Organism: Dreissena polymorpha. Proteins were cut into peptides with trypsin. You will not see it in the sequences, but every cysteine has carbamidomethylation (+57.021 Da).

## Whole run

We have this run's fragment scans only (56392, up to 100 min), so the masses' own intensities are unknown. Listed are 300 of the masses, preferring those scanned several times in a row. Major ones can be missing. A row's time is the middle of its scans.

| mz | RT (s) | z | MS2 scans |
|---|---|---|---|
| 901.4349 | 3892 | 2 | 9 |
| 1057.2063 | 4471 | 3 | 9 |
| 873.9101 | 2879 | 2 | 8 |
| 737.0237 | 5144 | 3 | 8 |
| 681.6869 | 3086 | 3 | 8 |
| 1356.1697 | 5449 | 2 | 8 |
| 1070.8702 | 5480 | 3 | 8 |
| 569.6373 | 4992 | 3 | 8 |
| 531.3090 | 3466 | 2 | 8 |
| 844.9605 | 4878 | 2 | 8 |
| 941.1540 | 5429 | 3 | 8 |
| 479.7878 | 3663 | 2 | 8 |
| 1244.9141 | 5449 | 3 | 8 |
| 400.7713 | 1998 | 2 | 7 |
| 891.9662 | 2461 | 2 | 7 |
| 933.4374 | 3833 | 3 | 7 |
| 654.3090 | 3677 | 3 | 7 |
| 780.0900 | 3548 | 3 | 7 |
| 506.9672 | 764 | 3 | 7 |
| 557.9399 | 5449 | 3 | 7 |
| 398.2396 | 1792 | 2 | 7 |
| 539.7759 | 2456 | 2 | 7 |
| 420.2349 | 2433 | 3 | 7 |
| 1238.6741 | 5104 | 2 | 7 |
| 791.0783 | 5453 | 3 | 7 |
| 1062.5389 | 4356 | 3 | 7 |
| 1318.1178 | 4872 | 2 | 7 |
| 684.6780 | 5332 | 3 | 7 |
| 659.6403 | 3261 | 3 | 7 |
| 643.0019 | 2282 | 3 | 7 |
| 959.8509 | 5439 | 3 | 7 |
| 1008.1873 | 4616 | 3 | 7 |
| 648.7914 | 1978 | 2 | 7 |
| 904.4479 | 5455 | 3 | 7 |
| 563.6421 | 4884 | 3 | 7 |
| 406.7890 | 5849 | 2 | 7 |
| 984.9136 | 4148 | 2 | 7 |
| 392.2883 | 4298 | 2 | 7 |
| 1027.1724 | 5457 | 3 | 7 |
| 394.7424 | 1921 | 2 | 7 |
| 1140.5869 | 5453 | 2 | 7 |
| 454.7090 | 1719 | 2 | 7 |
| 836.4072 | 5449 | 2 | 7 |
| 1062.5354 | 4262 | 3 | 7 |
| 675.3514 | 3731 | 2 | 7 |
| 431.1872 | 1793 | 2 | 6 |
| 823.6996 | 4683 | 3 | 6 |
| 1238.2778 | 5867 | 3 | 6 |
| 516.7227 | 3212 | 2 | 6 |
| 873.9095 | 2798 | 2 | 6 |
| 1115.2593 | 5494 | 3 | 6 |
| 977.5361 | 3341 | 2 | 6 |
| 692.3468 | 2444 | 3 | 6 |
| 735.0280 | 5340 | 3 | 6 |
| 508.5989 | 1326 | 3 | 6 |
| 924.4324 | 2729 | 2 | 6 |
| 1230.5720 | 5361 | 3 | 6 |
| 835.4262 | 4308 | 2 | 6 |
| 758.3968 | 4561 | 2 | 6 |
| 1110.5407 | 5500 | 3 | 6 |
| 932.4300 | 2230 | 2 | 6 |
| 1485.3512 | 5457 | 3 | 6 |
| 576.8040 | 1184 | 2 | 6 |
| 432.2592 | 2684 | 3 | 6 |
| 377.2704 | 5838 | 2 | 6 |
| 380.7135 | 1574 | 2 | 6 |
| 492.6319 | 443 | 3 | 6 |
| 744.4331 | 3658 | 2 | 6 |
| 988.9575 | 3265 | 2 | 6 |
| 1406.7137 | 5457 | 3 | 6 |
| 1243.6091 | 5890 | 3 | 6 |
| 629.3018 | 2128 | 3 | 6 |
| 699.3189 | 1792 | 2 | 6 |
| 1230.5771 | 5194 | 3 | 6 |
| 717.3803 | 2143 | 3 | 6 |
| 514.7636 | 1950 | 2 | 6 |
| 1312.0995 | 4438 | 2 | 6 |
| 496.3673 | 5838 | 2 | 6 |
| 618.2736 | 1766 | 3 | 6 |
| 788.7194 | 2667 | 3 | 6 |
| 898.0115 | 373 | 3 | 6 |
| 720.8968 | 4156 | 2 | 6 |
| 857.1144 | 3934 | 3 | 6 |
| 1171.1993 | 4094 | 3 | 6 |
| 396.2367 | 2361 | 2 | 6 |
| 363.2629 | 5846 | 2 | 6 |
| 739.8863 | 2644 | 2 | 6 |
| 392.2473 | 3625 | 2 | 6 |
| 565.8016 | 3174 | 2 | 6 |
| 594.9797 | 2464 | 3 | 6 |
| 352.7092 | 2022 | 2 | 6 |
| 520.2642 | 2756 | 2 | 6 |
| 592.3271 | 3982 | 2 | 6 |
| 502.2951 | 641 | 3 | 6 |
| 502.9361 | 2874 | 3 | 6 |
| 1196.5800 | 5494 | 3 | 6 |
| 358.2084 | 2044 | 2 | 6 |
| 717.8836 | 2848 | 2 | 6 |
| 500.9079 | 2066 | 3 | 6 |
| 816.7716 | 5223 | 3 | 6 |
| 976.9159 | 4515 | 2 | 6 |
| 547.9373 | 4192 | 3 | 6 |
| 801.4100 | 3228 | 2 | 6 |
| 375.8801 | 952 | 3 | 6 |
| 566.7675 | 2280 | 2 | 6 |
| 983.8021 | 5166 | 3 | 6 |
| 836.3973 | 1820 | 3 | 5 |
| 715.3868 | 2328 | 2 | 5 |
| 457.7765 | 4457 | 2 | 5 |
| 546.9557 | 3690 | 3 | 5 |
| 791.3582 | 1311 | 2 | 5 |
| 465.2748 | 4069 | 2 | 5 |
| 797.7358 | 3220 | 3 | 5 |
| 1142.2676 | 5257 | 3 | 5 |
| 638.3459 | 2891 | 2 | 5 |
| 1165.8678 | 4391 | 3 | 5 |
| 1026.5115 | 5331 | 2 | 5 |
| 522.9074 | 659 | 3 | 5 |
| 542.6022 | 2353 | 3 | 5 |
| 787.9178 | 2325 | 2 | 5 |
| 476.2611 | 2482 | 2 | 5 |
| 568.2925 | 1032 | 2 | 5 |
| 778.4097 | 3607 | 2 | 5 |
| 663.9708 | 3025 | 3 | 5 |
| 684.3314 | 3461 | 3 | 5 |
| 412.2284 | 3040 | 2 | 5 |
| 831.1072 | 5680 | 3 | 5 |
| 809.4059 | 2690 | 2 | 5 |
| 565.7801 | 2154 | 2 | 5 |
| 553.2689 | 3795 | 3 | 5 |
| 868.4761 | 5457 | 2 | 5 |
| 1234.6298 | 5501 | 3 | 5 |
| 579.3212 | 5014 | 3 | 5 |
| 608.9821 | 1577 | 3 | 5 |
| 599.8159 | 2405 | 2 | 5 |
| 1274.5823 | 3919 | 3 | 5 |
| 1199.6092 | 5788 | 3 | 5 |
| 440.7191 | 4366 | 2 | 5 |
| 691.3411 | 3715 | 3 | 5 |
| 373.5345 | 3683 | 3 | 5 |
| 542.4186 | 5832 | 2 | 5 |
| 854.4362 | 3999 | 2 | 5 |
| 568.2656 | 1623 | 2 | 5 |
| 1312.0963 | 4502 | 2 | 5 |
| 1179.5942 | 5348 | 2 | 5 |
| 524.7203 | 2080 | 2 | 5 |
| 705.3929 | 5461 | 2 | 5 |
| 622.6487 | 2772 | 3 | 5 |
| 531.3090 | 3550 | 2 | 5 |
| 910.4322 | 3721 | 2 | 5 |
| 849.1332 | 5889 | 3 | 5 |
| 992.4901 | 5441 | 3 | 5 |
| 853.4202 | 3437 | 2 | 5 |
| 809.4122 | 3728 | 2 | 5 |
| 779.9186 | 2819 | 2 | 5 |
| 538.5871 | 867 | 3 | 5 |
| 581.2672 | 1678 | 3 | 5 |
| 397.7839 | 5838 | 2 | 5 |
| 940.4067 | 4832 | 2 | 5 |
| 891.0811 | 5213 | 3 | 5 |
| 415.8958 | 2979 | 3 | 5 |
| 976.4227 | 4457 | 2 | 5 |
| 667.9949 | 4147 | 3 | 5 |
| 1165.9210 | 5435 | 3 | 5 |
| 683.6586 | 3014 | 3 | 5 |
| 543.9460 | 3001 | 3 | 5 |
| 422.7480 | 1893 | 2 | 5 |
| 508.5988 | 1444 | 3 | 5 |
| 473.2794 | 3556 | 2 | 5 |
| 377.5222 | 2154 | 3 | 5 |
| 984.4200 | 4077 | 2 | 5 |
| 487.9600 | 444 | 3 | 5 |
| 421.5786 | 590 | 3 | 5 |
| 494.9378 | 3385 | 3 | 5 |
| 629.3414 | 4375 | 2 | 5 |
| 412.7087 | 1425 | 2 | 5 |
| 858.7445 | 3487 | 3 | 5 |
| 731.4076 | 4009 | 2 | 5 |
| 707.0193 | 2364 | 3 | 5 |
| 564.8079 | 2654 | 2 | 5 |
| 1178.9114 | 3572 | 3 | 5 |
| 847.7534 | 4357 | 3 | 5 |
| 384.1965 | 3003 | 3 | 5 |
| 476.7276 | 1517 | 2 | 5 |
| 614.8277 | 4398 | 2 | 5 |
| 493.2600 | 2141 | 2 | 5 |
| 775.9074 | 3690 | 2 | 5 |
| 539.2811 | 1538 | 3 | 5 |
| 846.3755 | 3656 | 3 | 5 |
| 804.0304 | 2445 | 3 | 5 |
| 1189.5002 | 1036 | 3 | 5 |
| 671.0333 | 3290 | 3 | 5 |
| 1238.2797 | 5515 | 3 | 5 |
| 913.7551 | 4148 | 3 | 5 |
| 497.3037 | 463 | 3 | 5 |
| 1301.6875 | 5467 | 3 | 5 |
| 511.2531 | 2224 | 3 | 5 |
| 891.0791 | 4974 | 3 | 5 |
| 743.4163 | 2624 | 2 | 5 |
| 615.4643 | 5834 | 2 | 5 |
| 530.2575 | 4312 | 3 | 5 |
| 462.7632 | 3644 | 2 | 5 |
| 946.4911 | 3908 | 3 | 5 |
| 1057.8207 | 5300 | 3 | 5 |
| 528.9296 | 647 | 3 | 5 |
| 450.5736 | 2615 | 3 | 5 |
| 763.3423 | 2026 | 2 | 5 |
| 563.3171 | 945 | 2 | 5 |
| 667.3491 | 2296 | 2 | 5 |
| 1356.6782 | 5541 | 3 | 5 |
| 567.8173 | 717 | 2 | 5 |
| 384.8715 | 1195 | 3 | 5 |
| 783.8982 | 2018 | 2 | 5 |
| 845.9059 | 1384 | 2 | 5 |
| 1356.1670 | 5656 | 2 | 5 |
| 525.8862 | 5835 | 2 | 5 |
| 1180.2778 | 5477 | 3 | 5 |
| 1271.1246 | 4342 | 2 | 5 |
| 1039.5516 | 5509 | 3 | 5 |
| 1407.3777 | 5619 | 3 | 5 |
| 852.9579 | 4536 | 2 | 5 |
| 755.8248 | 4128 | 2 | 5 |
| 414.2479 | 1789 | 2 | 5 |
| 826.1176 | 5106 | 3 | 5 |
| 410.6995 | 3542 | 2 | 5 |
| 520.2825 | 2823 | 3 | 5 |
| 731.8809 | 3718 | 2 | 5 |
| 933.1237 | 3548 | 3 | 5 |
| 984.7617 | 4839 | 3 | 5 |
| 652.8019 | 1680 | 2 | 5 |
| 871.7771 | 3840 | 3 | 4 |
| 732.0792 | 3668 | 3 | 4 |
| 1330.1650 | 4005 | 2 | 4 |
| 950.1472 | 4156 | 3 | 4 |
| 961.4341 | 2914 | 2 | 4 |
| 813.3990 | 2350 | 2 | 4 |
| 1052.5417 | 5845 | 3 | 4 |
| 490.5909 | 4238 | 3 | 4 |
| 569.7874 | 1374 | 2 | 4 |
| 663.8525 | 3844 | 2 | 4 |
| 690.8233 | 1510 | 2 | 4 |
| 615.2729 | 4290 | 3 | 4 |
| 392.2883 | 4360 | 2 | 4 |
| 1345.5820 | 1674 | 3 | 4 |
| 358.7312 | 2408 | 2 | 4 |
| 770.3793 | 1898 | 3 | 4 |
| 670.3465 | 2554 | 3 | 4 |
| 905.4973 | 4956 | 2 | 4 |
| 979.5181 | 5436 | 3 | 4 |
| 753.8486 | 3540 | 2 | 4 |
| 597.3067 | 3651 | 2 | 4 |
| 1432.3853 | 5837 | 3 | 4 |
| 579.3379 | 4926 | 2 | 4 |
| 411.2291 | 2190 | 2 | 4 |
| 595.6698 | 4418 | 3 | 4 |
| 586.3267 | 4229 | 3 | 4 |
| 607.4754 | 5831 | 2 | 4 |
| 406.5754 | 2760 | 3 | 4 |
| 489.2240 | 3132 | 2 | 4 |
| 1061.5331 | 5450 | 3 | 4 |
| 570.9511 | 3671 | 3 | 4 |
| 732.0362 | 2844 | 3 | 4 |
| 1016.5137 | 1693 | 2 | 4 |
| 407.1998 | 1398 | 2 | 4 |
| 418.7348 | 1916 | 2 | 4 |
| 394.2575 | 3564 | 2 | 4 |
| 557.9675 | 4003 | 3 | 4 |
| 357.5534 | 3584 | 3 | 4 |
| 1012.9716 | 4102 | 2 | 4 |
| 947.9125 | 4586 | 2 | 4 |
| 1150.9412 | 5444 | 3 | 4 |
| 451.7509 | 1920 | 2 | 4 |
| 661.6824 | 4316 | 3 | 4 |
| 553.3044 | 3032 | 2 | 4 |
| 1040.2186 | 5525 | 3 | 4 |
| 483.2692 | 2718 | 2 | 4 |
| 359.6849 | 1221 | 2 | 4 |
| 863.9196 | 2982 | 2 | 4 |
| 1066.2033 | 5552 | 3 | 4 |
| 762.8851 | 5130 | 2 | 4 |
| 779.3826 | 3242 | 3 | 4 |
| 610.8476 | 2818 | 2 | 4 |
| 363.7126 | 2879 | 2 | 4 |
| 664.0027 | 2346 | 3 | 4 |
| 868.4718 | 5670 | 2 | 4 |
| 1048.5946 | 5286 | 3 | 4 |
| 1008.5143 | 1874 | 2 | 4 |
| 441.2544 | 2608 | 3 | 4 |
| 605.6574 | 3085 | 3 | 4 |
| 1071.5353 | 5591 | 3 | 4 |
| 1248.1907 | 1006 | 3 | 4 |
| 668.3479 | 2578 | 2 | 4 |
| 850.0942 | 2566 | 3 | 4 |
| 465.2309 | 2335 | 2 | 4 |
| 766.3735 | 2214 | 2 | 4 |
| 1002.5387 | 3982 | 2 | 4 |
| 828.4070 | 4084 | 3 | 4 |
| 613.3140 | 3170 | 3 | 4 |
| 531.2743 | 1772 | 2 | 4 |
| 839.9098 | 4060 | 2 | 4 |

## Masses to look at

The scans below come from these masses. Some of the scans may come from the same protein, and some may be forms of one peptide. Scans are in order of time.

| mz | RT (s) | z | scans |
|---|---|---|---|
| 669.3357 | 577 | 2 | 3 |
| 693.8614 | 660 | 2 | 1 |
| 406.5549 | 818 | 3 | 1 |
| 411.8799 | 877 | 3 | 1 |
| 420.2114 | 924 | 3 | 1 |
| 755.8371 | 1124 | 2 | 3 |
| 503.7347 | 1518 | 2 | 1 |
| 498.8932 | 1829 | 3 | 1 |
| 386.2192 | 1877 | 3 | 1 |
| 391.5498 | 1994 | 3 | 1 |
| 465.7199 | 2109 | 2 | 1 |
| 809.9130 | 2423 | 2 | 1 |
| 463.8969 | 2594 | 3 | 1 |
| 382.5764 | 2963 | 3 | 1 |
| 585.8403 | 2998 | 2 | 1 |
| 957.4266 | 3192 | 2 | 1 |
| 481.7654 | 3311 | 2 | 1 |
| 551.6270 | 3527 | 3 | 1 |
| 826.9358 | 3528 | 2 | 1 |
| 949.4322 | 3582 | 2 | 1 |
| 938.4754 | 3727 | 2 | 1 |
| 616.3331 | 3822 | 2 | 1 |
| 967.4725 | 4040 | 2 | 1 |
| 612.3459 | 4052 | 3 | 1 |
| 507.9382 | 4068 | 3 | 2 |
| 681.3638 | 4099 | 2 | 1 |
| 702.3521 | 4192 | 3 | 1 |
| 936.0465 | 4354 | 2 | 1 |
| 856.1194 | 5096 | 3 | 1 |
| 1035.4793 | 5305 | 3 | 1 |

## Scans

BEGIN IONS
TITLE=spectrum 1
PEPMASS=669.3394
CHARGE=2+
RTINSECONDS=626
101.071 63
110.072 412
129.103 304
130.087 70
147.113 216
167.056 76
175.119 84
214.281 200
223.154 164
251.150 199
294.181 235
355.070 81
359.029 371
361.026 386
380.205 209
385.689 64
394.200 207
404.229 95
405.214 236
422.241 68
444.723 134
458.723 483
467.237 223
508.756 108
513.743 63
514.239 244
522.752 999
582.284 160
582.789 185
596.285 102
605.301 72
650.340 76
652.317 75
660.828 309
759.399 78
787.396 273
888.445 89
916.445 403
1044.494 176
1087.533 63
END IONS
Candidate peptides:
1) HLRENHEQFK: 99%
Assignments: 147.113 = y1 | 294.181 = y2 | 422.241 = y3 | 1087.533 = y8 | 251.150 = b2 | 650.340 = b5 | 787.396 = b6 | 394.200 = b6²⁺ | 916.445 = b7 | 458.723 = b7²⁺ | 1044.494 = b8 | 522.752 = b8²⁺ | 596.285 = b9²⁺ | 129.103 = y1-H2O | 130.087 = y1-NH3 | 404.229 = y3-H2O | 405.214 = y3-NH3 | 385.689 = b6-NH3²⁺ | 513.743 = b8-H2O²⁺ | 514.239 = b8-NH3²⁺ | 223.154 = a2 | 759.399 = a6 | 888.445 = a7 | 660.828 = parent-NH3²⁺ | 101.071 = imm. Q | 110.072 = imm. H

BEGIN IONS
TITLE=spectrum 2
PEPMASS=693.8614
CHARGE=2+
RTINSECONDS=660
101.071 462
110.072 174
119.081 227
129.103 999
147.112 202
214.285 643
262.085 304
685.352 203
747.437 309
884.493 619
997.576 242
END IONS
Candidate peptides:
1) TCQLHSVQTGKK: 90%
Assignments: 147.112 = y1 | 747.437 = y7 | 884.493 = y8 | 997.576 = y9 | 262.085 = b2 | 129.103 = y1-H2O | 685.352 = parent-NH3²⁺ | 101.071 = imm. Q | 110.072 = imm. H

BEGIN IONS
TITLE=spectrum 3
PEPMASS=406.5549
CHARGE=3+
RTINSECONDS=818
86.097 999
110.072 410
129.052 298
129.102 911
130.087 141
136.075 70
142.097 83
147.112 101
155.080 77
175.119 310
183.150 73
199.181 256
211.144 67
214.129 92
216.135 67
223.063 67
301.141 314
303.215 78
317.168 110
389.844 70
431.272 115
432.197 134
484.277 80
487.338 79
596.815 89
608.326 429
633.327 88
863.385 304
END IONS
Candidate peptides:
1) KLLDDSDQRK: 99%
Assignments: 147.112 = y1 | 303.215 = y2 | 431.272 = y3 | 633.327 = y5 | 317.168 = y5²⁺ | 863.385 = y7 | 432.197 = y7²⁺ | 129.102 = y1-H2O | 130.087 = y1-NH3 | 86.097 = imm. L/I

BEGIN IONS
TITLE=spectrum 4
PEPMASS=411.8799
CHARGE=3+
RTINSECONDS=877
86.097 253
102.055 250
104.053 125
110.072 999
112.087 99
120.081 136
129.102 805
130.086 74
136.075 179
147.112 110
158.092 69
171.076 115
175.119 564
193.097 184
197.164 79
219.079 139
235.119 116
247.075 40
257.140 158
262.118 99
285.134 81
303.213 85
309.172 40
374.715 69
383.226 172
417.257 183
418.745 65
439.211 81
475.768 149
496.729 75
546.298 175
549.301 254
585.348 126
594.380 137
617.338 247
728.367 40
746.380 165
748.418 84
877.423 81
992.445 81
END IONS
Candidate peptides:
1) KLDMEAENKR: 99%
Assignments: 175.119 = y1 | 303.213 = y2 | 417.257 = y3 | 546.298 = y4 | 617.338 = y5 | 309.172 = y5²⁺ | 746.380 = y6 | 877.423 = y7 | 439.211 = y7²⁺ | 992.445 = y8 | 496.729 = y8²⁺ | 158.092 = y1-NH3 | 728.367 = y6-H2O | 86.097 = imm. L/I | 102.055 = imm. E | 104.053 = imm. M | 112.087 = imm. R-NH3

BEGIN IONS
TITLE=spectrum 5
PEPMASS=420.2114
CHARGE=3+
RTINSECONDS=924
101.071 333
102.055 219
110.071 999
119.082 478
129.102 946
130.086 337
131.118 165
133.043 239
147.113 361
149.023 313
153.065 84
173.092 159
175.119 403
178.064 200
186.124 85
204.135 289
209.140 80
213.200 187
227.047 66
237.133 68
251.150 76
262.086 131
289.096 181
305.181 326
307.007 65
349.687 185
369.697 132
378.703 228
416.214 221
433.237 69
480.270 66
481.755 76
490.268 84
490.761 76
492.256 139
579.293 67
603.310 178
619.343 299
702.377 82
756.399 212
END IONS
Relative to scan 2, the neutral mass is about 128.10 Da lighter. The peaks in common include that scan's b2 and y1. Moved by the same mass: scan 2's y7 to 619.343 (y6 here), y8 to 756.399 (y7 here).
Candidate peptides:
1) TCQLHSVQTGK: 99%
Assignments: 147.113 = y1 | 204.135 = y2 | 305.181 = y3 | 433.237 = y4 | 619.343 = y6 | 756.399 = y7 | 378.703 = y7²⁺ | 579.293 = y10²⁺ | 262.086 = b2 | 129.102 = y1-H2O | 130.086 = y1-NH3 | 186.124 = y2-H2O | 416.214 = y4-NH3 | 369.697 = y7-H2O²⁺ | 490.268 = y9-H2O²⁺ | 490.761 = y9-NH3²⁺ | 251.150 = internal-LH | 289.096 = internal-CQ | 101.071 = imm. Q | 110.071 = imm. H | 133.043 = imm. C(cam)

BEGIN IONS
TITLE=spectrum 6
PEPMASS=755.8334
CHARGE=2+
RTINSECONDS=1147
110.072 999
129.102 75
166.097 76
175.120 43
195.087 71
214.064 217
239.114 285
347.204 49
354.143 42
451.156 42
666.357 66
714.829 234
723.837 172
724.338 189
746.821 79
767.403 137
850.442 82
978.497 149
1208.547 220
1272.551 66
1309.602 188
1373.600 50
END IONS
Candidate peptides:
1) HTDDQM[+15.9949]TGYVATR: 99%
Assignments: 175.120 = y1 | 347.204 = y3 | 666.357 = y6 | 767.403 = y7 | 1272.551 = y11 | 1373.600 = y12 | 239.114 = b2 | 354.143 = b3 | 850.442 = y8-CH4SO | 978.497 = y9-CH4SO | 1309.602 = y12-CH4SO | 451.156 = b4-H2O | 723.837 = parent-CH4SO²⁺ | 746.821 = parent-H2O²⁺ | 110.072 = imm. H | 724.338 = parent-CH4SO²⁺ iso1

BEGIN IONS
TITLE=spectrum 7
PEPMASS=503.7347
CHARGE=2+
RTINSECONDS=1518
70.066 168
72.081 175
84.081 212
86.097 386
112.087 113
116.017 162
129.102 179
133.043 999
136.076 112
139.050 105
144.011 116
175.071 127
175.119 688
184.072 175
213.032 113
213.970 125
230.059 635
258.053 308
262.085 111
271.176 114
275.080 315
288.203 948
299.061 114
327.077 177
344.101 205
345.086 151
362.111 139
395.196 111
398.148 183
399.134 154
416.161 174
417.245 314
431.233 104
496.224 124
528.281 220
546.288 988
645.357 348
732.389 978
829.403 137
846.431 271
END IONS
Candidate peptides:
1) CNSVEEIR: 99%
Assignments: 175.119 = y1 | 288.203 = y2 | 417.245 = y3 | 546.288 = y4 | 645.357 = y5 | 732.389 = y6 | 846.431 = y7 | 275.080 = b2 | 362.111 = b3 | 271.176 = y2-NH3 | 528.281 = y4-H2O | 829.403 = y7-NH3 | 258.053 = b2-NH3 | 344.101 = b3-H2O | 345.086 = b3-NH3 | 133.043 = a1 | 72.081 = imm. V | 86.097 = imm. L/I | 112.087 = imm. R-NH3

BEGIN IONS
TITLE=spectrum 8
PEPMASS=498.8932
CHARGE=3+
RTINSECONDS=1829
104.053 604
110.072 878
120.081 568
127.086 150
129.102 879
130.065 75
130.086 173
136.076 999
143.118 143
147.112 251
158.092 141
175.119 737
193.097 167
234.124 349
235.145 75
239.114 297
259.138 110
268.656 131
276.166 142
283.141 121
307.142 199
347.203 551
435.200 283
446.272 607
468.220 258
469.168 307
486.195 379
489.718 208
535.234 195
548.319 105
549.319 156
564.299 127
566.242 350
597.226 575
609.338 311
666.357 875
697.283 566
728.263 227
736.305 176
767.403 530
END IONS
Compared with scan 6, this peptide measures about 15.99 Da lighter. The peaks in common include scan 6's b2, y1, y3, y6 and y7.
Candidate peptides:
1) HTDDQMTGYVATR: 99%
Assignments: 175.119 = y1 | 276.166 = y2 | 347.203 = y3 | 446.272 = y4 | 609.338 = y5 | 666.357 = y6 | 767.403 = y7 | 239.114 = b2 | 469.168 = b4 | 597.226 = b5 | 728.263 = b6 | 158.092 = y1-NH3 | 259.138 = y2-NH3 | 104.053 = imm. M | 110.072 = imm. H | 136.076 = imm. Y

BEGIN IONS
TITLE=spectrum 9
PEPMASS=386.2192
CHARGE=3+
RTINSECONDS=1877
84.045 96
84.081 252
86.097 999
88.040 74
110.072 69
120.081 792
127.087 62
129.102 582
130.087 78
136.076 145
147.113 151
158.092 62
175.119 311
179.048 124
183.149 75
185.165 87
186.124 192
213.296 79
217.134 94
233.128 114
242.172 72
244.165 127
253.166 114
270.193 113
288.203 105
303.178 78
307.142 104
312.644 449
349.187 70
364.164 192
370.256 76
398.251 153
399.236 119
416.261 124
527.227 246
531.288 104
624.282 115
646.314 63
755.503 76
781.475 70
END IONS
Candidate peptides:
1) LRQLDDQLR: 99%
Assignments: 175.119 = y1 | 288.203 = y2 | 416.261 = y3 | 531.288 = y4 | 646.314 = y5 | 270.193 = b2 | 398.251 = b3 | 158.092 = y1-NH3 | 399.236 = y3-NH3 | 253.166 = b2-NH3 | 127.087 = b2-NH3²⁺ | 370.256 = a3 | 84.045 = imm. Q-NH3 | 86.097 = imm. L/I | 88.040 = imm. D

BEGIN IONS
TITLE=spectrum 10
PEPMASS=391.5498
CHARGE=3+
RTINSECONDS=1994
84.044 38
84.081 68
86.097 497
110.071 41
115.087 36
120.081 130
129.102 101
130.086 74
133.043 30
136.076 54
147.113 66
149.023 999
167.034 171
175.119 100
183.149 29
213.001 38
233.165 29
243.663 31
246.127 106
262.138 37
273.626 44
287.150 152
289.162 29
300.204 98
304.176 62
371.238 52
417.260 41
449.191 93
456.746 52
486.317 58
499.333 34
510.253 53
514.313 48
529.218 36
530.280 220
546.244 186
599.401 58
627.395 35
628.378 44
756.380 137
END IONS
Candidate peptides:
1) IFRPLPCNR: 99%
Assignments: 175.119 = y1 | 289.162 = y2 | 449.191 = y3 | 546.244 = y4 | 273.626 = y4²⁺ | 756.380 = y6 | 456.746 = y7²⁺ | 530.280 = y8²⁺ | 417.260 = b3 | 514.313 = b4 | 627.395 = b5 | 529.218 = y4-NH3 | 233.165 = a2 | 486.317 = a4 | 599.401 = a5 | 86.097 = imm. L/I | 120.081 = imm. F | 133.043 = imm. C(cam)

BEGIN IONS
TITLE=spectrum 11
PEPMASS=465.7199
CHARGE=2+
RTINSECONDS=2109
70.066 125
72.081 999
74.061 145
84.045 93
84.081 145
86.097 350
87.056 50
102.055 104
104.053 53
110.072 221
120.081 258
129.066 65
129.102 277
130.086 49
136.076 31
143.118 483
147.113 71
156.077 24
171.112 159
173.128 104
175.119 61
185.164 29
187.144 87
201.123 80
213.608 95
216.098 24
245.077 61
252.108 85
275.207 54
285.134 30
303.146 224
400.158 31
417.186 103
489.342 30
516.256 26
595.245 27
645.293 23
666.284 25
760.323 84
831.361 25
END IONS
Candidate peptides:
1) VADEVNHF: 99%
Assignments: 303.146 = y2 | 417.186 = y3 | 516.256 = y4 | 645.293 = y5 | 760.323 = y6 | 831.361 = y7 | 171.112 = b2 | 285.134 = y2-H2O | 400.158 = y3-NH3 | 143.118 = a2 | 245.077 = internal-DE | 252.108 = internal-NH | 72.081 = imm. V | 84.045 = imm. E-H2O | 87.056 = imm. N | 102.055 = imm. E | 110.072 = imm. H | 120.081 = imm. F

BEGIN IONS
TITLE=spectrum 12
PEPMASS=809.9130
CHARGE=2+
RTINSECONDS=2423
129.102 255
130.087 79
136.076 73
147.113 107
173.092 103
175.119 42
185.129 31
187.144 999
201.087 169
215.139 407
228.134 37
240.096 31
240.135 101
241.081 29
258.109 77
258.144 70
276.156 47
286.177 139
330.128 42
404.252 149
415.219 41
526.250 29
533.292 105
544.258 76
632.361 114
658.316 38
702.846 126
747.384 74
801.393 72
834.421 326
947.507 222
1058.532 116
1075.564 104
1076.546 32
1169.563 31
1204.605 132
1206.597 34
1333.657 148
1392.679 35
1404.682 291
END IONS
Candidate peptides:
1) TIAEEQLSDVEKEK: 99%
Assignments: 147.113 = y1 | 276.156 = y2 | 404.252 = y3 | 533.292 = y4 | 632.361 = y5 | 747.384 = y6 | 834.421 = y7 | 947.507 = y8 | 1075.564 = y9 | 1204.605 = y10 | 1333.657 = y11 | 1404.682 = y12 | 702.846 = y12²⁺ | 215.139 = b2 | 286.177 = b3 | 415.219 = b4 | 544.258 = b5 | 129.102 = y1-H2O | 130.087 = y1-NH3 | 258.144 = y2-H2O | 1058.532 = y9-NH3 | 658.316 = y11-H2O²⁺ | 526.250 = b5-H2O | 187.144 = a2 | 801.393 = parent-NH3²⁺ | 173.092 = internal-AE-CO | 185.129 = internal-IA | 201.087 = internal-AE | 240.096 = internal-EQ-H2O | 258.109 = internal-EQ | 330.128 = internal-AEE

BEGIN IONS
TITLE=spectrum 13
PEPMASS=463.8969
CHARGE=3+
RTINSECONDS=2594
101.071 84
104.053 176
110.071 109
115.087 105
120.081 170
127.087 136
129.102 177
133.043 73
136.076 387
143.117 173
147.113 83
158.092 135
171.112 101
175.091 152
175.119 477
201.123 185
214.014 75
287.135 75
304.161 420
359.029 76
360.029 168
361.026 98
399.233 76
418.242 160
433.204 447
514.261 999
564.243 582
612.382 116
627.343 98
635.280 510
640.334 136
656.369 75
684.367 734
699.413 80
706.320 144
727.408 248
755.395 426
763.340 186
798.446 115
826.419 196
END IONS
Candidate peptides:
1) RIEDLGAAMEER: 99%
Assignments: 175.119 = y1 | 304.161 = y2 | 433.204 = y3 | 564.243 = y4 | 635.280 = y5 | 706.320 = y6 | 763.340 = y7 | 399.233 = b3 | 514.261 = b4 | 627.343 = b5 | 684.367 = b6 | 158.092 = y1-NH3 | 287.135 = y2-NH3 | 127.087 = b2-NH3²⁺ | 656.369 = a6 | 143.117 = internal-LG-CO | 171.112 = internal-LG | 104.053 = imm. M

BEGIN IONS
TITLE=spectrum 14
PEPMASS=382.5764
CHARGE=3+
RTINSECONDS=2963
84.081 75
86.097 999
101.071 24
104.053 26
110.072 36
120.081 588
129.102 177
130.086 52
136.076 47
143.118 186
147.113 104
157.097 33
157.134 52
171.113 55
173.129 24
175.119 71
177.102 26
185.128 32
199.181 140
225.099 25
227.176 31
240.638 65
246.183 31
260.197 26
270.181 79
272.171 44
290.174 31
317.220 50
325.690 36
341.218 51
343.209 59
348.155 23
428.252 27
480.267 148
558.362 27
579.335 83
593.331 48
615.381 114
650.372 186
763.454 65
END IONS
Candidate peptides: not identified

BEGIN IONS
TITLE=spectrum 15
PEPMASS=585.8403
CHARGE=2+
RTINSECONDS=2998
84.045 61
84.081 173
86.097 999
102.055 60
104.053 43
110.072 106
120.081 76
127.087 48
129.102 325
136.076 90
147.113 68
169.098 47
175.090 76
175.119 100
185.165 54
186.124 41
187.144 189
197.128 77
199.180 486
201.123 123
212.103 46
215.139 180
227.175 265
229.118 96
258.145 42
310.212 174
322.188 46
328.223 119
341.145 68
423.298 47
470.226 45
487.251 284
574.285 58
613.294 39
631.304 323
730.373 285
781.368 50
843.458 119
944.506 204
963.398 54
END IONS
Candidate peptides:
1) ILTLVGSPNEK: 99%
Assignments: 147.113 = y1 | 487.251 = y4 | 574.285 = y5 | 631.304 = y6 | 730.373 = y7 | 843.458 = y8 | 944.506 = y9 | 227.175 = b2 | 328.223 = b3 | 129.102 = y1-H2O | 258.145 = y2-H2O | 470.226 = y4-NH3 | 613.294 = y6-H2O | 310.212 = b3-H2O | 423.298 = b4-H2O | 199.180 = a2 | 187.144 = internal-LT-CO | 197.128 = internal-LT-H2O | 212.103 = internal-PN | 215.139 = internal-LT | 341.145 = internal-PNE | 84.045 = imm. E-H2O | 84.081 = imm. K-NH3 | 86.097 = imm. L/I | 102.055 = imm. E

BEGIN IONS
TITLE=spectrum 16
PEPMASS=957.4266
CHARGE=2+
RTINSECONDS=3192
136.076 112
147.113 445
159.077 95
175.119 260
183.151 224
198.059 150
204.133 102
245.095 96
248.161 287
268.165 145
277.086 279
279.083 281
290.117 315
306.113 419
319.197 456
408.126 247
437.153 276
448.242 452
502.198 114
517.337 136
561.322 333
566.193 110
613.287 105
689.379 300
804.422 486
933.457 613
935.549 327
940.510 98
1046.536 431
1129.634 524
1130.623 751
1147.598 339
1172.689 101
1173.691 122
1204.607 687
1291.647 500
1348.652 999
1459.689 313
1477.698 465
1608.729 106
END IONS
Candidate peptides:
1) SAM[+15.9949]MEGSGTLEDQLEATK: 65%
2) SAMM[+15.9949]EGSGTLEDQLEATK: 30%
The fragments leave the site open.
Assignments (best match): 147.113 = y1 | 248.161 = y2 | 319.197 = y3 | 448.242 = y4 | 561.322 = y5 | 689.379 = y6 | 804.422 = y7 | 933.457 = y8 | 1046.536 = y9 | 1147.598 = y10 | 1204.607 = y11 | 1291.647 = y12 | 1348.652 = y13 | 1477.698 = y14 | 1608.729 = y15 | 159.077 = b2 | 306.113 = b3 | 437.153 = b4 | 566.193 = b5 | 1459.689 = y14-H2O | 502.198 = b5-CH4SO | 279.083 = internal-M[+15.9949]M | 408.126 = internal-M[+15.9949]ME

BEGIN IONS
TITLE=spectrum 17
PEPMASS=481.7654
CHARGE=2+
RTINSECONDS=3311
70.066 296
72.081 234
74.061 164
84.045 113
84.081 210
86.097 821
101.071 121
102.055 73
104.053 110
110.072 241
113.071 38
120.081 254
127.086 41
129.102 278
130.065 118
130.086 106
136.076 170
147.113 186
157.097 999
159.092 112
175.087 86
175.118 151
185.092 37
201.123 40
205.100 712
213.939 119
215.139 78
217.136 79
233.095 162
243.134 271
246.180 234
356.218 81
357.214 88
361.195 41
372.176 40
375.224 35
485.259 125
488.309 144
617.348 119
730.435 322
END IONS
Candidate peptides:
1) TMLELEVK: 99%
Assignments: 147.113 = y1 | 246.180 = y2 | 375.224 = y3 | 488.309 = y4 | 617.348 = y5 | 730.435 = y6 | 233.095 = b2 | 129.102 = y1-H2O | 130.086 = y1-NH3 | 357.214 = y3-H2O | 74.061 = a1 | 205.100 = a2 | 215.139 = internal-LE-CO | 243.134 = internal-LE | 356.218 = internal-LEL | 372.176 = internal-ELE | 485.259 = internal-LELE | 72.081 = imm. V | 84.045 = imm. E-H2O | 84.081 = imm. K-NH3 | 86.097 = imm. L/I | 102.055 = imm. E | 104.053 = imm. M

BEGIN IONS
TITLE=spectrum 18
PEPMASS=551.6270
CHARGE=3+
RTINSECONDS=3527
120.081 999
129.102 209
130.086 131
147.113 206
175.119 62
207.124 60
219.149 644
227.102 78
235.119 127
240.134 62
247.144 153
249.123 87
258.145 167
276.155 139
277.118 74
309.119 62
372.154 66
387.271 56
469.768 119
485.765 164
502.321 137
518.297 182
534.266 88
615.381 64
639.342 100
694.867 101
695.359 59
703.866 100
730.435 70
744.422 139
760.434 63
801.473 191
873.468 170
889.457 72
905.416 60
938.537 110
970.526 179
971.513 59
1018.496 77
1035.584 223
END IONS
Candidate peptides:
1) VFEGANPHAIDLLEK: 99%
Assignments: 147.113 = y1 | 276.155 = y2 | 502.321 = y4 | 730.435 = y6 | 801.473 = y7 | 938.537 = y8 | 469.768 = y8²⁺ | 1035.584 = y9 | 518.297 = y9²⁺ | 639.342 = y12²⁺ | 703.866 = y13²⁺ | 247.144 = b2 | 129.102 = y1-H2O | 130.086 = y1-NH3 | 258.145 = y2-H2O | 694.867 = y13-H2O²⁺ | 695.359 = y13-NH3²⁺ | 905.416 = b9-H2O | 1018.496 = b10-H2O | 219.149 = a2 | 207.124 = internal-PH-CO | 235.119 = internal-PH | 249.123 = internal-FE-CO | 277.118 = internal-FE | 372.154 = internal-EGAN | 534.266 = internal-PHAID | 120.081 = imm. F

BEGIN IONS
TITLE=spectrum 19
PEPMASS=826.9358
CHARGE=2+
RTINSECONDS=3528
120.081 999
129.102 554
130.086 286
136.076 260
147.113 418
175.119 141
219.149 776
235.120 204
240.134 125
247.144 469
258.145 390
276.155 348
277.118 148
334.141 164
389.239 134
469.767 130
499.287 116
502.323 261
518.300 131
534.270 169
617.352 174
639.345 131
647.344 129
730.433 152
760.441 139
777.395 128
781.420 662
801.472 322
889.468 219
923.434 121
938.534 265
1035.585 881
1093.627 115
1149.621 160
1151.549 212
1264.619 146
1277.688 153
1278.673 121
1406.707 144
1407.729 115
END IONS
The same neutral mass as scan 18, at another charge and at about the same time. The peaks in common include scan 18's y4, y6, y7, y8, y8²⁺, y9, y9²⁺ and y12²⁺.
Candidate peptides:
1) VFEGANPHAIDLLEK: 99%
Assignments: 147.113 = y1 | 276.155 = y2 | 389.239 = y3 | 502.323 = y4 | 617.352 = y5 | 730.433 = y6 | 801.472 = y7 | 938.534 = y8 | 469.767 = y8²⁺ | 1035.585 = y9 | 518.300 = y9²⁺ | 1149.621 = y10 | 1277.688 = y12 | 639.345 = y12²⁺ | 1406.707 = y13 | 777.395 = y14²⁺ | 247.144 = b2 | 923.434 = b9 | 1151.549 = b11 | 1264.619 = b12 | 129.102 = y1-H2O | 130.086 = y1-NH3 | 258.145 = y2-H2O | 219.149 = a2 | 235.120 = internal-PH | 277.118 = internal-FE | 334.141 = internal-FEG | 534.270 = internal-PHAID | 120.081 = imm. F

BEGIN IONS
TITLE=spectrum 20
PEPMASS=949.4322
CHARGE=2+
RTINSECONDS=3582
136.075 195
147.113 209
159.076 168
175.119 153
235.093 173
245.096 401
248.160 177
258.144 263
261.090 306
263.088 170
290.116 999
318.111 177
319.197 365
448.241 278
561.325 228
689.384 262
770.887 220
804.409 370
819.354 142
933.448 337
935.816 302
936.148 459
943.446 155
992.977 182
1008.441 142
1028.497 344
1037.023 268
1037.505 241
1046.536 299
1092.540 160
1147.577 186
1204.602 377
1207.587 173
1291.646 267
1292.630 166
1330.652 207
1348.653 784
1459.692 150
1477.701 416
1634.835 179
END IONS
Candidate peptides:
1) SAMMEGSGTLEDQLEATK: 99%
Assignments: 147.113 = y1 | 248.160 = y2 | 319.197 = y3 | 448.241 = y4 | 561.325 = y5 | 689.384 = y6 | 804.409 = y7 | 933.448 = y8 | 1046.536 = y9 | 1147.577 = y10 | 1204.602 = y11 | 1291.646 = y12 | 1348.653 = y13 | 1477.701 = y14 | 159.076 = b2 | 290.116 = b3 | 1330.652 = y13-H2O | 1459.692 = y14-H2O | 235.093 = internal-MM-CO | 261.090 = internal-ME | 263.088 = internal-MM | 318.111 = internal-MEG

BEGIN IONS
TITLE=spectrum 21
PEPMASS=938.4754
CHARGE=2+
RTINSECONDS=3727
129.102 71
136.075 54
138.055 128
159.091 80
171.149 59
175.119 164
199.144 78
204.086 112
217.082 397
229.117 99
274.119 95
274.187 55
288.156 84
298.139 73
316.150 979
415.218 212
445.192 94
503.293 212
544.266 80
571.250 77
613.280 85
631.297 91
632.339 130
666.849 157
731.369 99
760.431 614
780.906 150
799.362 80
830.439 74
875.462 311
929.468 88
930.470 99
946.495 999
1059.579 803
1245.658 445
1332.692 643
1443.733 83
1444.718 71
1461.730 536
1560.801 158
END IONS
Candidate peptides:
1) TDVVESWIADKETQVR: 99%
Assignments: 175.119 = y1 | 274.187 = y2 | 503.293 = y4 | 632.339 = y5 | 760.431 = y6 | 875.462 = y7 | 946.495 = y8 | 1059.579 = y9 | 1245.658 = y10 | 1332.692 = y11 | 666.849 = y11²⁺ | 1461.730 = y12 | 731.369 = y12²⁺ | 1560.801 = y13 | 780.906 = y13²⁺ | 830.439 = y14²⁺ | 217.082 = b2 | 316.150 = b3 | 415.218 = b4 | 544.266 = b5 | 631.297 = b6 | 1443.733 = y12-H2O | 1444.718 = y12-NH3 | 298.139 = b3-H2O | 613.280 = b6-H2O | 799.362 = b7-H2O | 288.156 = a3 | 929.468 = parent-H2O²⁺ | 171.149 = internal-VV-CO | 199.144 = internal-VV | 229.117 = internal-VE | 274.119 = internal-SW | 159.091 = imm. W

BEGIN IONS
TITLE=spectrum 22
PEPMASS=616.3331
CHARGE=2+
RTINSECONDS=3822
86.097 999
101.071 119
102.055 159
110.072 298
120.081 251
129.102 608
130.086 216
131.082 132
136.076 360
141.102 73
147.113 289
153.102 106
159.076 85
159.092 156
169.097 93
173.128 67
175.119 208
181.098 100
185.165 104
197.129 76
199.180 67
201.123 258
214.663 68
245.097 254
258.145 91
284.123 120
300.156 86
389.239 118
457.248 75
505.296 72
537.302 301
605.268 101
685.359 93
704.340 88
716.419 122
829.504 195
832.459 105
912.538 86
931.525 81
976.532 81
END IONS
Candidate peptides:
1) SAPM[+15.9949]LVLDIEK: 99%
Assignments: 147.113 = y1 | 389.239 = y3 | 716.419 = y6 | 829.504 = y7 | 976.532 = y8 | 537.302 = y9²⁺ | 159.076 = b2 | 129.102 = y1-H2O | 130.086 = y1-NH3 | 258.145 = y2-H2O | 912.538 = y8-CH4SO | 131.082 = a2 | 457.248 = internal-PM[+15.9949]LV | 685.359 = internal-PM[+15.9949]LVLD | 86.097 = imm. L/I | 102.055 = imm. E

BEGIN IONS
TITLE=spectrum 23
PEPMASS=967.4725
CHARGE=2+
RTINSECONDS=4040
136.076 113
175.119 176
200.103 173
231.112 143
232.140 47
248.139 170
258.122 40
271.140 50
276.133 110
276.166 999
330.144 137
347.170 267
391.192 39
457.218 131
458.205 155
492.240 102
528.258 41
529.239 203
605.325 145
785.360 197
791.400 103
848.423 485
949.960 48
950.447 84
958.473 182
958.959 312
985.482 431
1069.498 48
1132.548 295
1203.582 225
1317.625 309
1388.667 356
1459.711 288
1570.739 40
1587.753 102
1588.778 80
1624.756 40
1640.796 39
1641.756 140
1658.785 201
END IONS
Candidate peptides:
1) QFAQAANAFHGWLTDTR: 99%
Assignments: 175.119 = y1 | 276.166 = y2 | 391.192 = y3 | 492.240 = y4 | 605.325 = y5 | 791.400 = y6 | 848.423 = y7 | 985.482 = y8 | 1132.548 = y9 | 1203.582 = y10 | 1317.625 = y11 | 1388.667 = y12 | 1459.711 = y13 | 1587.753 = y14 | 276.133 = b2 | 347.170 = b3 | 1570.739 = y14-NH3 | 1640.796 = y15-H2O | 258.122 = b2-H2O | 330.144 = b3-NH3 | 457.218 = b4-H2O | 458.205 = b4-NH3 | 528.258 = b5-H2O | 529.239 = b5-NH3 | 785.360 = b8-NH3 | 248.139 = a2 | 958.959 = parent-NH3²⁺ | 200.103 = internal-AQ | 271.140 = internal-AQA

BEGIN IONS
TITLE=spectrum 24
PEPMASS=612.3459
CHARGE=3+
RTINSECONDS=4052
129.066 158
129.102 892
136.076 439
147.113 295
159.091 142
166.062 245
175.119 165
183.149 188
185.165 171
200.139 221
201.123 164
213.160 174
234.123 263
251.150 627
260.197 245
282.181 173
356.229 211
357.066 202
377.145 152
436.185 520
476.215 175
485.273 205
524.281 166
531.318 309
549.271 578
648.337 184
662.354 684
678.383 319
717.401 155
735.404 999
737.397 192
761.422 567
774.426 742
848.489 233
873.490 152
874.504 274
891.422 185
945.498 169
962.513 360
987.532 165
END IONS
Candidate peptides:
1) IHPLAGQGVNLGFGDVIK: 99%
Assignments: 147.113 = y1 | 260.197 = y2 | 531.318 = y5 | 678.383 = y6 | 735.404 = y7 | 848.489 = y8 | 251.150 = b2 | 717.401 = b7 | 774.426 = b8 | 873.490 = b9 | 987.532 = b10 | 129.102 = y1-H2O | 945.498 = y9-NH3 | 282.181 = internal-PLA | 377.145 = internal-GFGD | 524.281 = internal-PLAGQG
Further peaks fit a co-eluting peptide: GAKVEYQDALVLLCEK, 3+, precursor 612.66. Ions: 129.066 = b2 | 356.229 = b4 | 436.185 = y3 | 485.273 = b5 | 549.271 = y4 | 648.337 = b6 | 662.354 = y5 | 761.422 = y6 | 874.504 = y7 | 891.422 = b8

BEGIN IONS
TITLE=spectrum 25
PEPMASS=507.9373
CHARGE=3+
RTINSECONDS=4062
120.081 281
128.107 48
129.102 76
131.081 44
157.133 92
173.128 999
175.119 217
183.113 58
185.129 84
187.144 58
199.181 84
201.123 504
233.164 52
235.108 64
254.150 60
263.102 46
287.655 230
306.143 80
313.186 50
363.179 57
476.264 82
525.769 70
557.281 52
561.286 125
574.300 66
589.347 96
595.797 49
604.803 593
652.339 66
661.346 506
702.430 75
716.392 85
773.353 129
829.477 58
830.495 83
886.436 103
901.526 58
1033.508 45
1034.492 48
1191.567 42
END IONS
Candidate peptides:
1) SLISAFLTDRNER: 99%
Assignments: 175.119 = y1 | 574.300 = y4 | 287.655 = y4²⁺ | 525.769 = y8²⁺ | 561.286 = y9²⁺ | 604.803 = y10²⁺ | 661.346 = y11²⁺ | 201.123 = b2 | 557.281 = y4-NH3 | 773.353 = y6-NH3 | 886.436 = y7-NH3 | 1033.508 = y8-NH3 | 1191.567 = y10-NH3 | 595.797 = y10-H2O²⁺ | 652.339 = y11-H2O²⁺ | 183.113 = b2-H2O | 173.128 = a2 | 306.143 = internal-SAF | 120.081 = imm. F

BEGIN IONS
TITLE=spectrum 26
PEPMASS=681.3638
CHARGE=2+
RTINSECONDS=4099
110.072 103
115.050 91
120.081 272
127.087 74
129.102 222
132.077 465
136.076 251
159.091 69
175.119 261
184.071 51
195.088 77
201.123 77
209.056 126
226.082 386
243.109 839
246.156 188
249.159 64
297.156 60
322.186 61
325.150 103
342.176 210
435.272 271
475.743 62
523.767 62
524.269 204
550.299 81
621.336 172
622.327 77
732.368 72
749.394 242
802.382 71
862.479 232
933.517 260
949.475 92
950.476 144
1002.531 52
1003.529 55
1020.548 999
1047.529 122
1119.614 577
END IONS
Candidate peptides:
1) NQVSALQADLFR: 99%
Assignments: 175.119 = y1 | 322.186 = y2 | 435.272 = y3 | 550.299 = y4 | 621.336 = y5 | 749.394 = y6 | 862.479 = y7 | 933.517 = y8 | 1020.548 = y9 | 1119.614 = y10 | 243.109 = b2 | 342.176 = b3 | 732.368 = y6-NH3 | 1002.531 = y9-H2O | 1003.529 = y9-NH3 | 226.082 = b2-NH3 | 325.150 = b3-NH3 | 120.081 = imm. F

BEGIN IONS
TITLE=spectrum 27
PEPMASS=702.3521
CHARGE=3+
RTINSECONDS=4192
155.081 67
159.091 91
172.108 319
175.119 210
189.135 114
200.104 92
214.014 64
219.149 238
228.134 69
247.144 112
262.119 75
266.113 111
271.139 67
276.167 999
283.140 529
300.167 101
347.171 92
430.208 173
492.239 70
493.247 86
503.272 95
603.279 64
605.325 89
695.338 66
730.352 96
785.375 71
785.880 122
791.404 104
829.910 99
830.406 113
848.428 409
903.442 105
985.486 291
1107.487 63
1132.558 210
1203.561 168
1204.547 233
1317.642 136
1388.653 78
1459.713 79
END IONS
Relative to scan 23, the neutral mass is about 171.10 Da heavier. Recurring here: that scan's y4, y5, y6, y7, y8, y9, y11 and y13.
Candidate peptides:
1) [+43.0058]-KQFAQAANAFHGWLTDTR: 80%
2) K[+43.0058]QFAQAANAFHGWLTDTR: 10%
The fragments leave the site open.
Assignments (best match): 175.119 = y1 | 276.167 = y2 | 492.239 = y4 | 605.325 = y5 | 791.404 = y6 | 848.428 = y7 | 985.486 = y8 | 493.247 = y8²⁺ | 1132.558 = y9 | 1317.642 = y11 | 1459.713 = y13 | 730.352 = y13²⁺ | 829.910 = y15²⁺ | 903.442 = y16²⁺ | 172.108 = b1 | 300.167 = b2 | 830.406 = y7-H2O | 785.375 = y14-H2O²⁺ | 785.880 = y14-NH3²⁺ | 283.140 = b2-NH3 | 430.208 = b3-NH3 | 200.104 = internal-AQ | 271.139 = internal-AQA | 347.171 = internal-QFA | 159.091 = imm. W

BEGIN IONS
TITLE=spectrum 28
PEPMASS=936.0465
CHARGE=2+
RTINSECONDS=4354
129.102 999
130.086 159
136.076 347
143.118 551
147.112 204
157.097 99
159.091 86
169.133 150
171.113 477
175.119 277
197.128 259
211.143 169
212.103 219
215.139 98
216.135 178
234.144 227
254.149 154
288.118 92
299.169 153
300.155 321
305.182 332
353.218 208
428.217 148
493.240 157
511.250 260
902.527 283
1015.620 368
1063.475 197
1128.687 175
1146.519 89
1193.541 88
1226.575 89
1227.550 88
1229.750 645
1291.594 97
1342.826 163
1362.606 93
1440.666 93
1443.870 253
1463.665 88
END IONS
Candidate peptides:
1) EGIQTITILKDQLIASK: 99%
Assignments: 147.112 = y1 | 234.144 = y2 | 305.182 = y3 | 902.527 = y8 | 1015.620 = y9 | 1128.687 = y10 | 1229.750 = y11 | 1342.826 = y12 | 1443.870 = y13 | 300.155 = b3 | 428.217 = b4 | 129.102 = y1-H2O | 130.086 = y1-NH3 | 216.135 = y2-H2O | 511.250 = b5-H2O | 143.118 = internal-GI-CO | 171.113 = internal-GI | 197.128 = internal-TI-H2O | 215.139 = internal-TI | 299.169 = internal-GIQ

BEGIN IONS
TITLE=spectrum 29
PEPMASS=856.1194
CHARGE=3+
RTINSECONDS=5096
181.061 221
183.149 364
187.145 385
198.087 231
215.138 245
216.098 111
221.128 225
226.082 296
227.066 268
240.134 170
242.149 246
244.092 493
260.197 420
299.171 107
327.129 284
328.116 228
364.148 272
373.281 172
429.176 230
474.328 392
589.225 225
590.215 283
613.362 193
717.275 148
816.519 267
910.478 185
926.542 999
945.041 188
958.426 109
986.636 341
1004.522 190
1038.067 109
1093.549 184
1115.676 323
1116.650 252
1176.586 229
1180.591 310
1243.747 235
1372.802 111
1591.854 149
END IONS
Candidate peptides:
1) QDTFDAGLQAFEKEGIQTITILK: 99%
Assignments: 260.197 = y2 | 373.281 = y3 | 187.145 = y3²⁺ | 474.328 = y4 | 816.519 = y7 | 1115.676 = y10 | 1372.802 = y12 | 945.041 = y17²⁺ | 1038.067 = y19²⁺ | 244.092 = b2 | 226.082 = b2-H2O | 227.066 = b2-NH3 | 327.129 = b3-H2O | 328.116 = b3-NH3 | 589.225 = b5-H2O | 590.215 = b5-NH3 | 958.426 = b9-H2O | 216.098 = a2 | 215.138 = internal-TI | 242.149 = internal-LQ | 299.171 = internal-GLQ | 364.148 = internal-DTF

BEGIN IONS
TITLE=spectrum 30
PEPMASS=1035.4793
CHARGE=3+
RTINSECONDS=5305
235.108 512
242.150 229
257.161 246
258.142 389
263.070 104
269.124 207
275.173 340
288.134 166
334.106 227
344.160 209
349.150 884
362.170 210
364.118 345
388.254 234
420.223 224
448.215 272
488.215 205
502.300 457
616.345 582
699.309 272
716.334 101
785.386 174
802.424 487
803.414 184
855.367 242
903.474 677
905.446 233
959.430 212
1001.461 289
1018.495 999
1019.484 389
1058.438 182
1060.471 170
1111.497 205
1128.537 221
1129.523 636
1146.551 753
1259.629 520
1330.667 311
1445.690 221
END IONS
Candidate peptides:
1) SFNVGPNPYTWFTM[+15.9949]DALQDTWNNLQK isolated at M+1: 90%
2) SFNVGPN[+0.9840]PYTWFTM[+15.9949]DALQDTWNNLQK: 5%
Either deamidation, or the instrument picked a heavier isotope.
Assignments (best match): 275.173 = y2 | 388.254 = y3 | 502.300 = y4 | 616.345 = y5 | 802.424 = y6 | 903.474 = y7 | 1018.495 = y8 | 1146.551 = y9 | 1259.629 = y10 | 1330.667 = y11 | 1445.690 = y12 | 235.108 = b2 | 349.150 = b3 | 448.215 = b4 | 716.334 = b7 | 257.161 = y2-H2O | 258.142 = y2-NH3 | 785.386 = y6-NH3 | 1001.461 = y8-NH3 | 1128.537 = y9-H2O | 1129.523 = y9-NH3 | 488.215 = b5-NH3 | 699.309 = b7-NH3 | 959.430 = b9-NH3 | 1060.471 = b10-NH3 | 420.223 = a4 | 242.150 = internal-LQ | 263.070 = internal-M[+15.9949]D | 269.124 = internal-GPN | 288.134 = internal-TW | 334.106 = internal-M[+15.9949]DA | 344.160 = internal-PYT-H2O | 362.170 = internal-PYT | 364.118 = internal-TM[+15.9949]D

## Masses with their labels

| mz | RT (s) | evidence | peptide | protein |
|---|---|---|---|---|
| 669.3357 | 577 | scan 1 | HLRENHEQFK | SH3 domain-containing protein (A0A9D3XYY4) |
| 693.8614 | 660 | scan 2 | TCQLHSVQTGKK | Cystatin domain-containing protein (A0A9D4CHD3) |
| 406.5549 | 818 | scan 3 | KLLDDSDQRK | SH3 domain-containing protein (A0A9D3XYY4) |
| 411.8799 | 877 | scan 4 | KLDMEAENKR | non-specific serine/threonine protein kinase (A0A9D3YCQ6) |
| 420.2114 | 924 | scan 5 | TCQLHSVQTGK | Cystatin domain-containing protein (A0A9D4CHD3) |
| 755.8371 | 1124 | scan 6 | HTDDQM[+15.9949]TGYVATR | mitogen-activated protein kinase (A0A9D4JU70) |
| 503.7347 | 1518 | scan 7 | CNSVEEIR | SH3 domain-containing protein (A0A9D3XYY4) |
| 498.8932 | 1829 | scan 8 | HTDDQMTGYVATR | mitogen-activated protein kinase (A0A9D4JU70) |
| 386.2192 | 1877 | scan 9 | LRQLDDQLR | non-specific serine/threonine protein kinase (A0A9D3YCQ6) |
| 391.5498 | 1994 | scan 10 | IFRPLPCNR | Cystatin domain-containing protein (A0A9D4CHD3) |
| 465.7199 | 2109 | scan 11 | VADEVNHF | Cystatin domain-containing protein (A0A9D4CHD3) |
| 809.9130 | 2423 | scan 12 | TIAEEQLSDVEKEK | non-specific serine/threonine protein kinase (A0A9D3YCQ6) |
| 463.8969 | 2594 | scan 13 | RIEDLGAAMEER | SH3 domain-containing protein (A0A9D3XYY4) |
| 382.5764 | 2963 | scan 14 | unassigned | - |
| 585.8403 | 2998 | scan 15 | ILTLVGSPNEK | mitogen-activated protein kinase (A0A9D4JU70) |
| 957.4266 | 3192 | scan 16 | SAM[+15.9949]MEGSGTLEDQLEATK (site uncertain) | SH3 domain-containing protein (A0A9D3XYY4) |
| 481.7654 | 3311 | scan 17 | TMLELEVK | non-specific serine/threonine protein kinase (A0A9D3YCQ6) |
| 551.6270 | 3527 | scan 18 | VFEGANPHAIDLLEK | mitogen-activated protein kinase (A0A9D4JU70) |
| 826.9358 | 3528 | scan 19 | VFEGANPHAIDLLEK | mitogen-activated protein kinase (A0A9D4JU70) |
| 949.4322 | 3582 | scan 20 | SAMMEGSGTLEDQLEATK | SH3 domain-containing protein (A0A9D3XYY4) |
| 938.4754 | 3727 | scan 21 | TDVVESWIADKETQVR | SH3 domain-containing protein (A0A9D3XYY4) |
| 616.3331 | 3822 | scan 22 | SAPM[+15.9949]LVLDIEK | non-specific serine/threonine protein kinase (A0A9D3YCQ6) |
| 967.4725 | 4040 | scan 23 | QFAQAANAFHGWLTDTR | SH3 domain-containing protein (A0A9D3XYY4) |
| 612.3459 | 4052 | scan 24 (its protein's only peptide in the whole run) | IHPLAGQGVNLGFGDVIK | Ubiquinone biosynthesis monooxygenase COQ6, mitochondrial (A0A9D4L7U5) (rests on one peptide) |
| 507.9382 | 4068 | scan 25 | SLISAFLTDRNER | non-specific serine/threonine protein kinase (A0A9D3YCQ6) |
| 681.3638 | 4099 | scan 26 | NQVSALQADLFR | non-specific serine/threonine protein kinase (A0A9D3YCQ6) |
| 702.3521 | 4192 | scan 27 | [+43.0058]-KQFAQAANAFHGWLTDTR (site uncertain) | SH3 domain-containing protein (A0A9D3XYY4) |
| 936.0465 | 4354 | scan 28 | EGIQTITILKDQLIASK | SH3 domain-containing protein (A0A9D3XYY4) |
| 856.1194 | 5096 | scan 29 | QDTFDAGLQAFEKEGIQTITILK | SH3 domain-containing protein (A0A9D3XYY4) |
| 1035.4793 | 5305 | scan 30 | SFNVGPNPYTWFTM[+15.9949]DALQDTWNNLQK isolated at M+1 | SH3 domain-containing protein (A0A9D3XYY4) |

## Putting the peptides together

- Scans 1, 3, 7, 13, 16, 20, 21, 23, 27, 28, 29 and 30: 11 peptides of SH3 domain-containing protein (DPMN_194384, A0A9D3XYY4). These scans cover residues 1636-1651, 1669-1698, 1718-1727, 1771-1788, 1810-1835, 1859-1894 and 1909-1920 of its 1925 residues.
- Scans 2, 5, 10 and 11: 4 peptides of Cystatin domain-containing protein (DPMN_051147, A0A9D4CHD3). These scans cover residues 71-79 and 85-104 of its 104 residues.
- Scans 4, 9, 12, 17, 22, 25 and 26: 7 peptides of non-specific serine/threonine protein kinase (DPMN_085435, A0A9D3YCQ6). These scans cover residues 252-264, 372-380, 434-443, 690-701, 847-868 and 1119-1129 of its 1321 residues.
- Scans 6, 8, 15, 18 and 19: 3 peptides of mitogen-activated protein kinase (DPMN_122133, A0A9D4JU70). These scans cover residues 177-189, 238-248 and 276-290 of its 360 residues.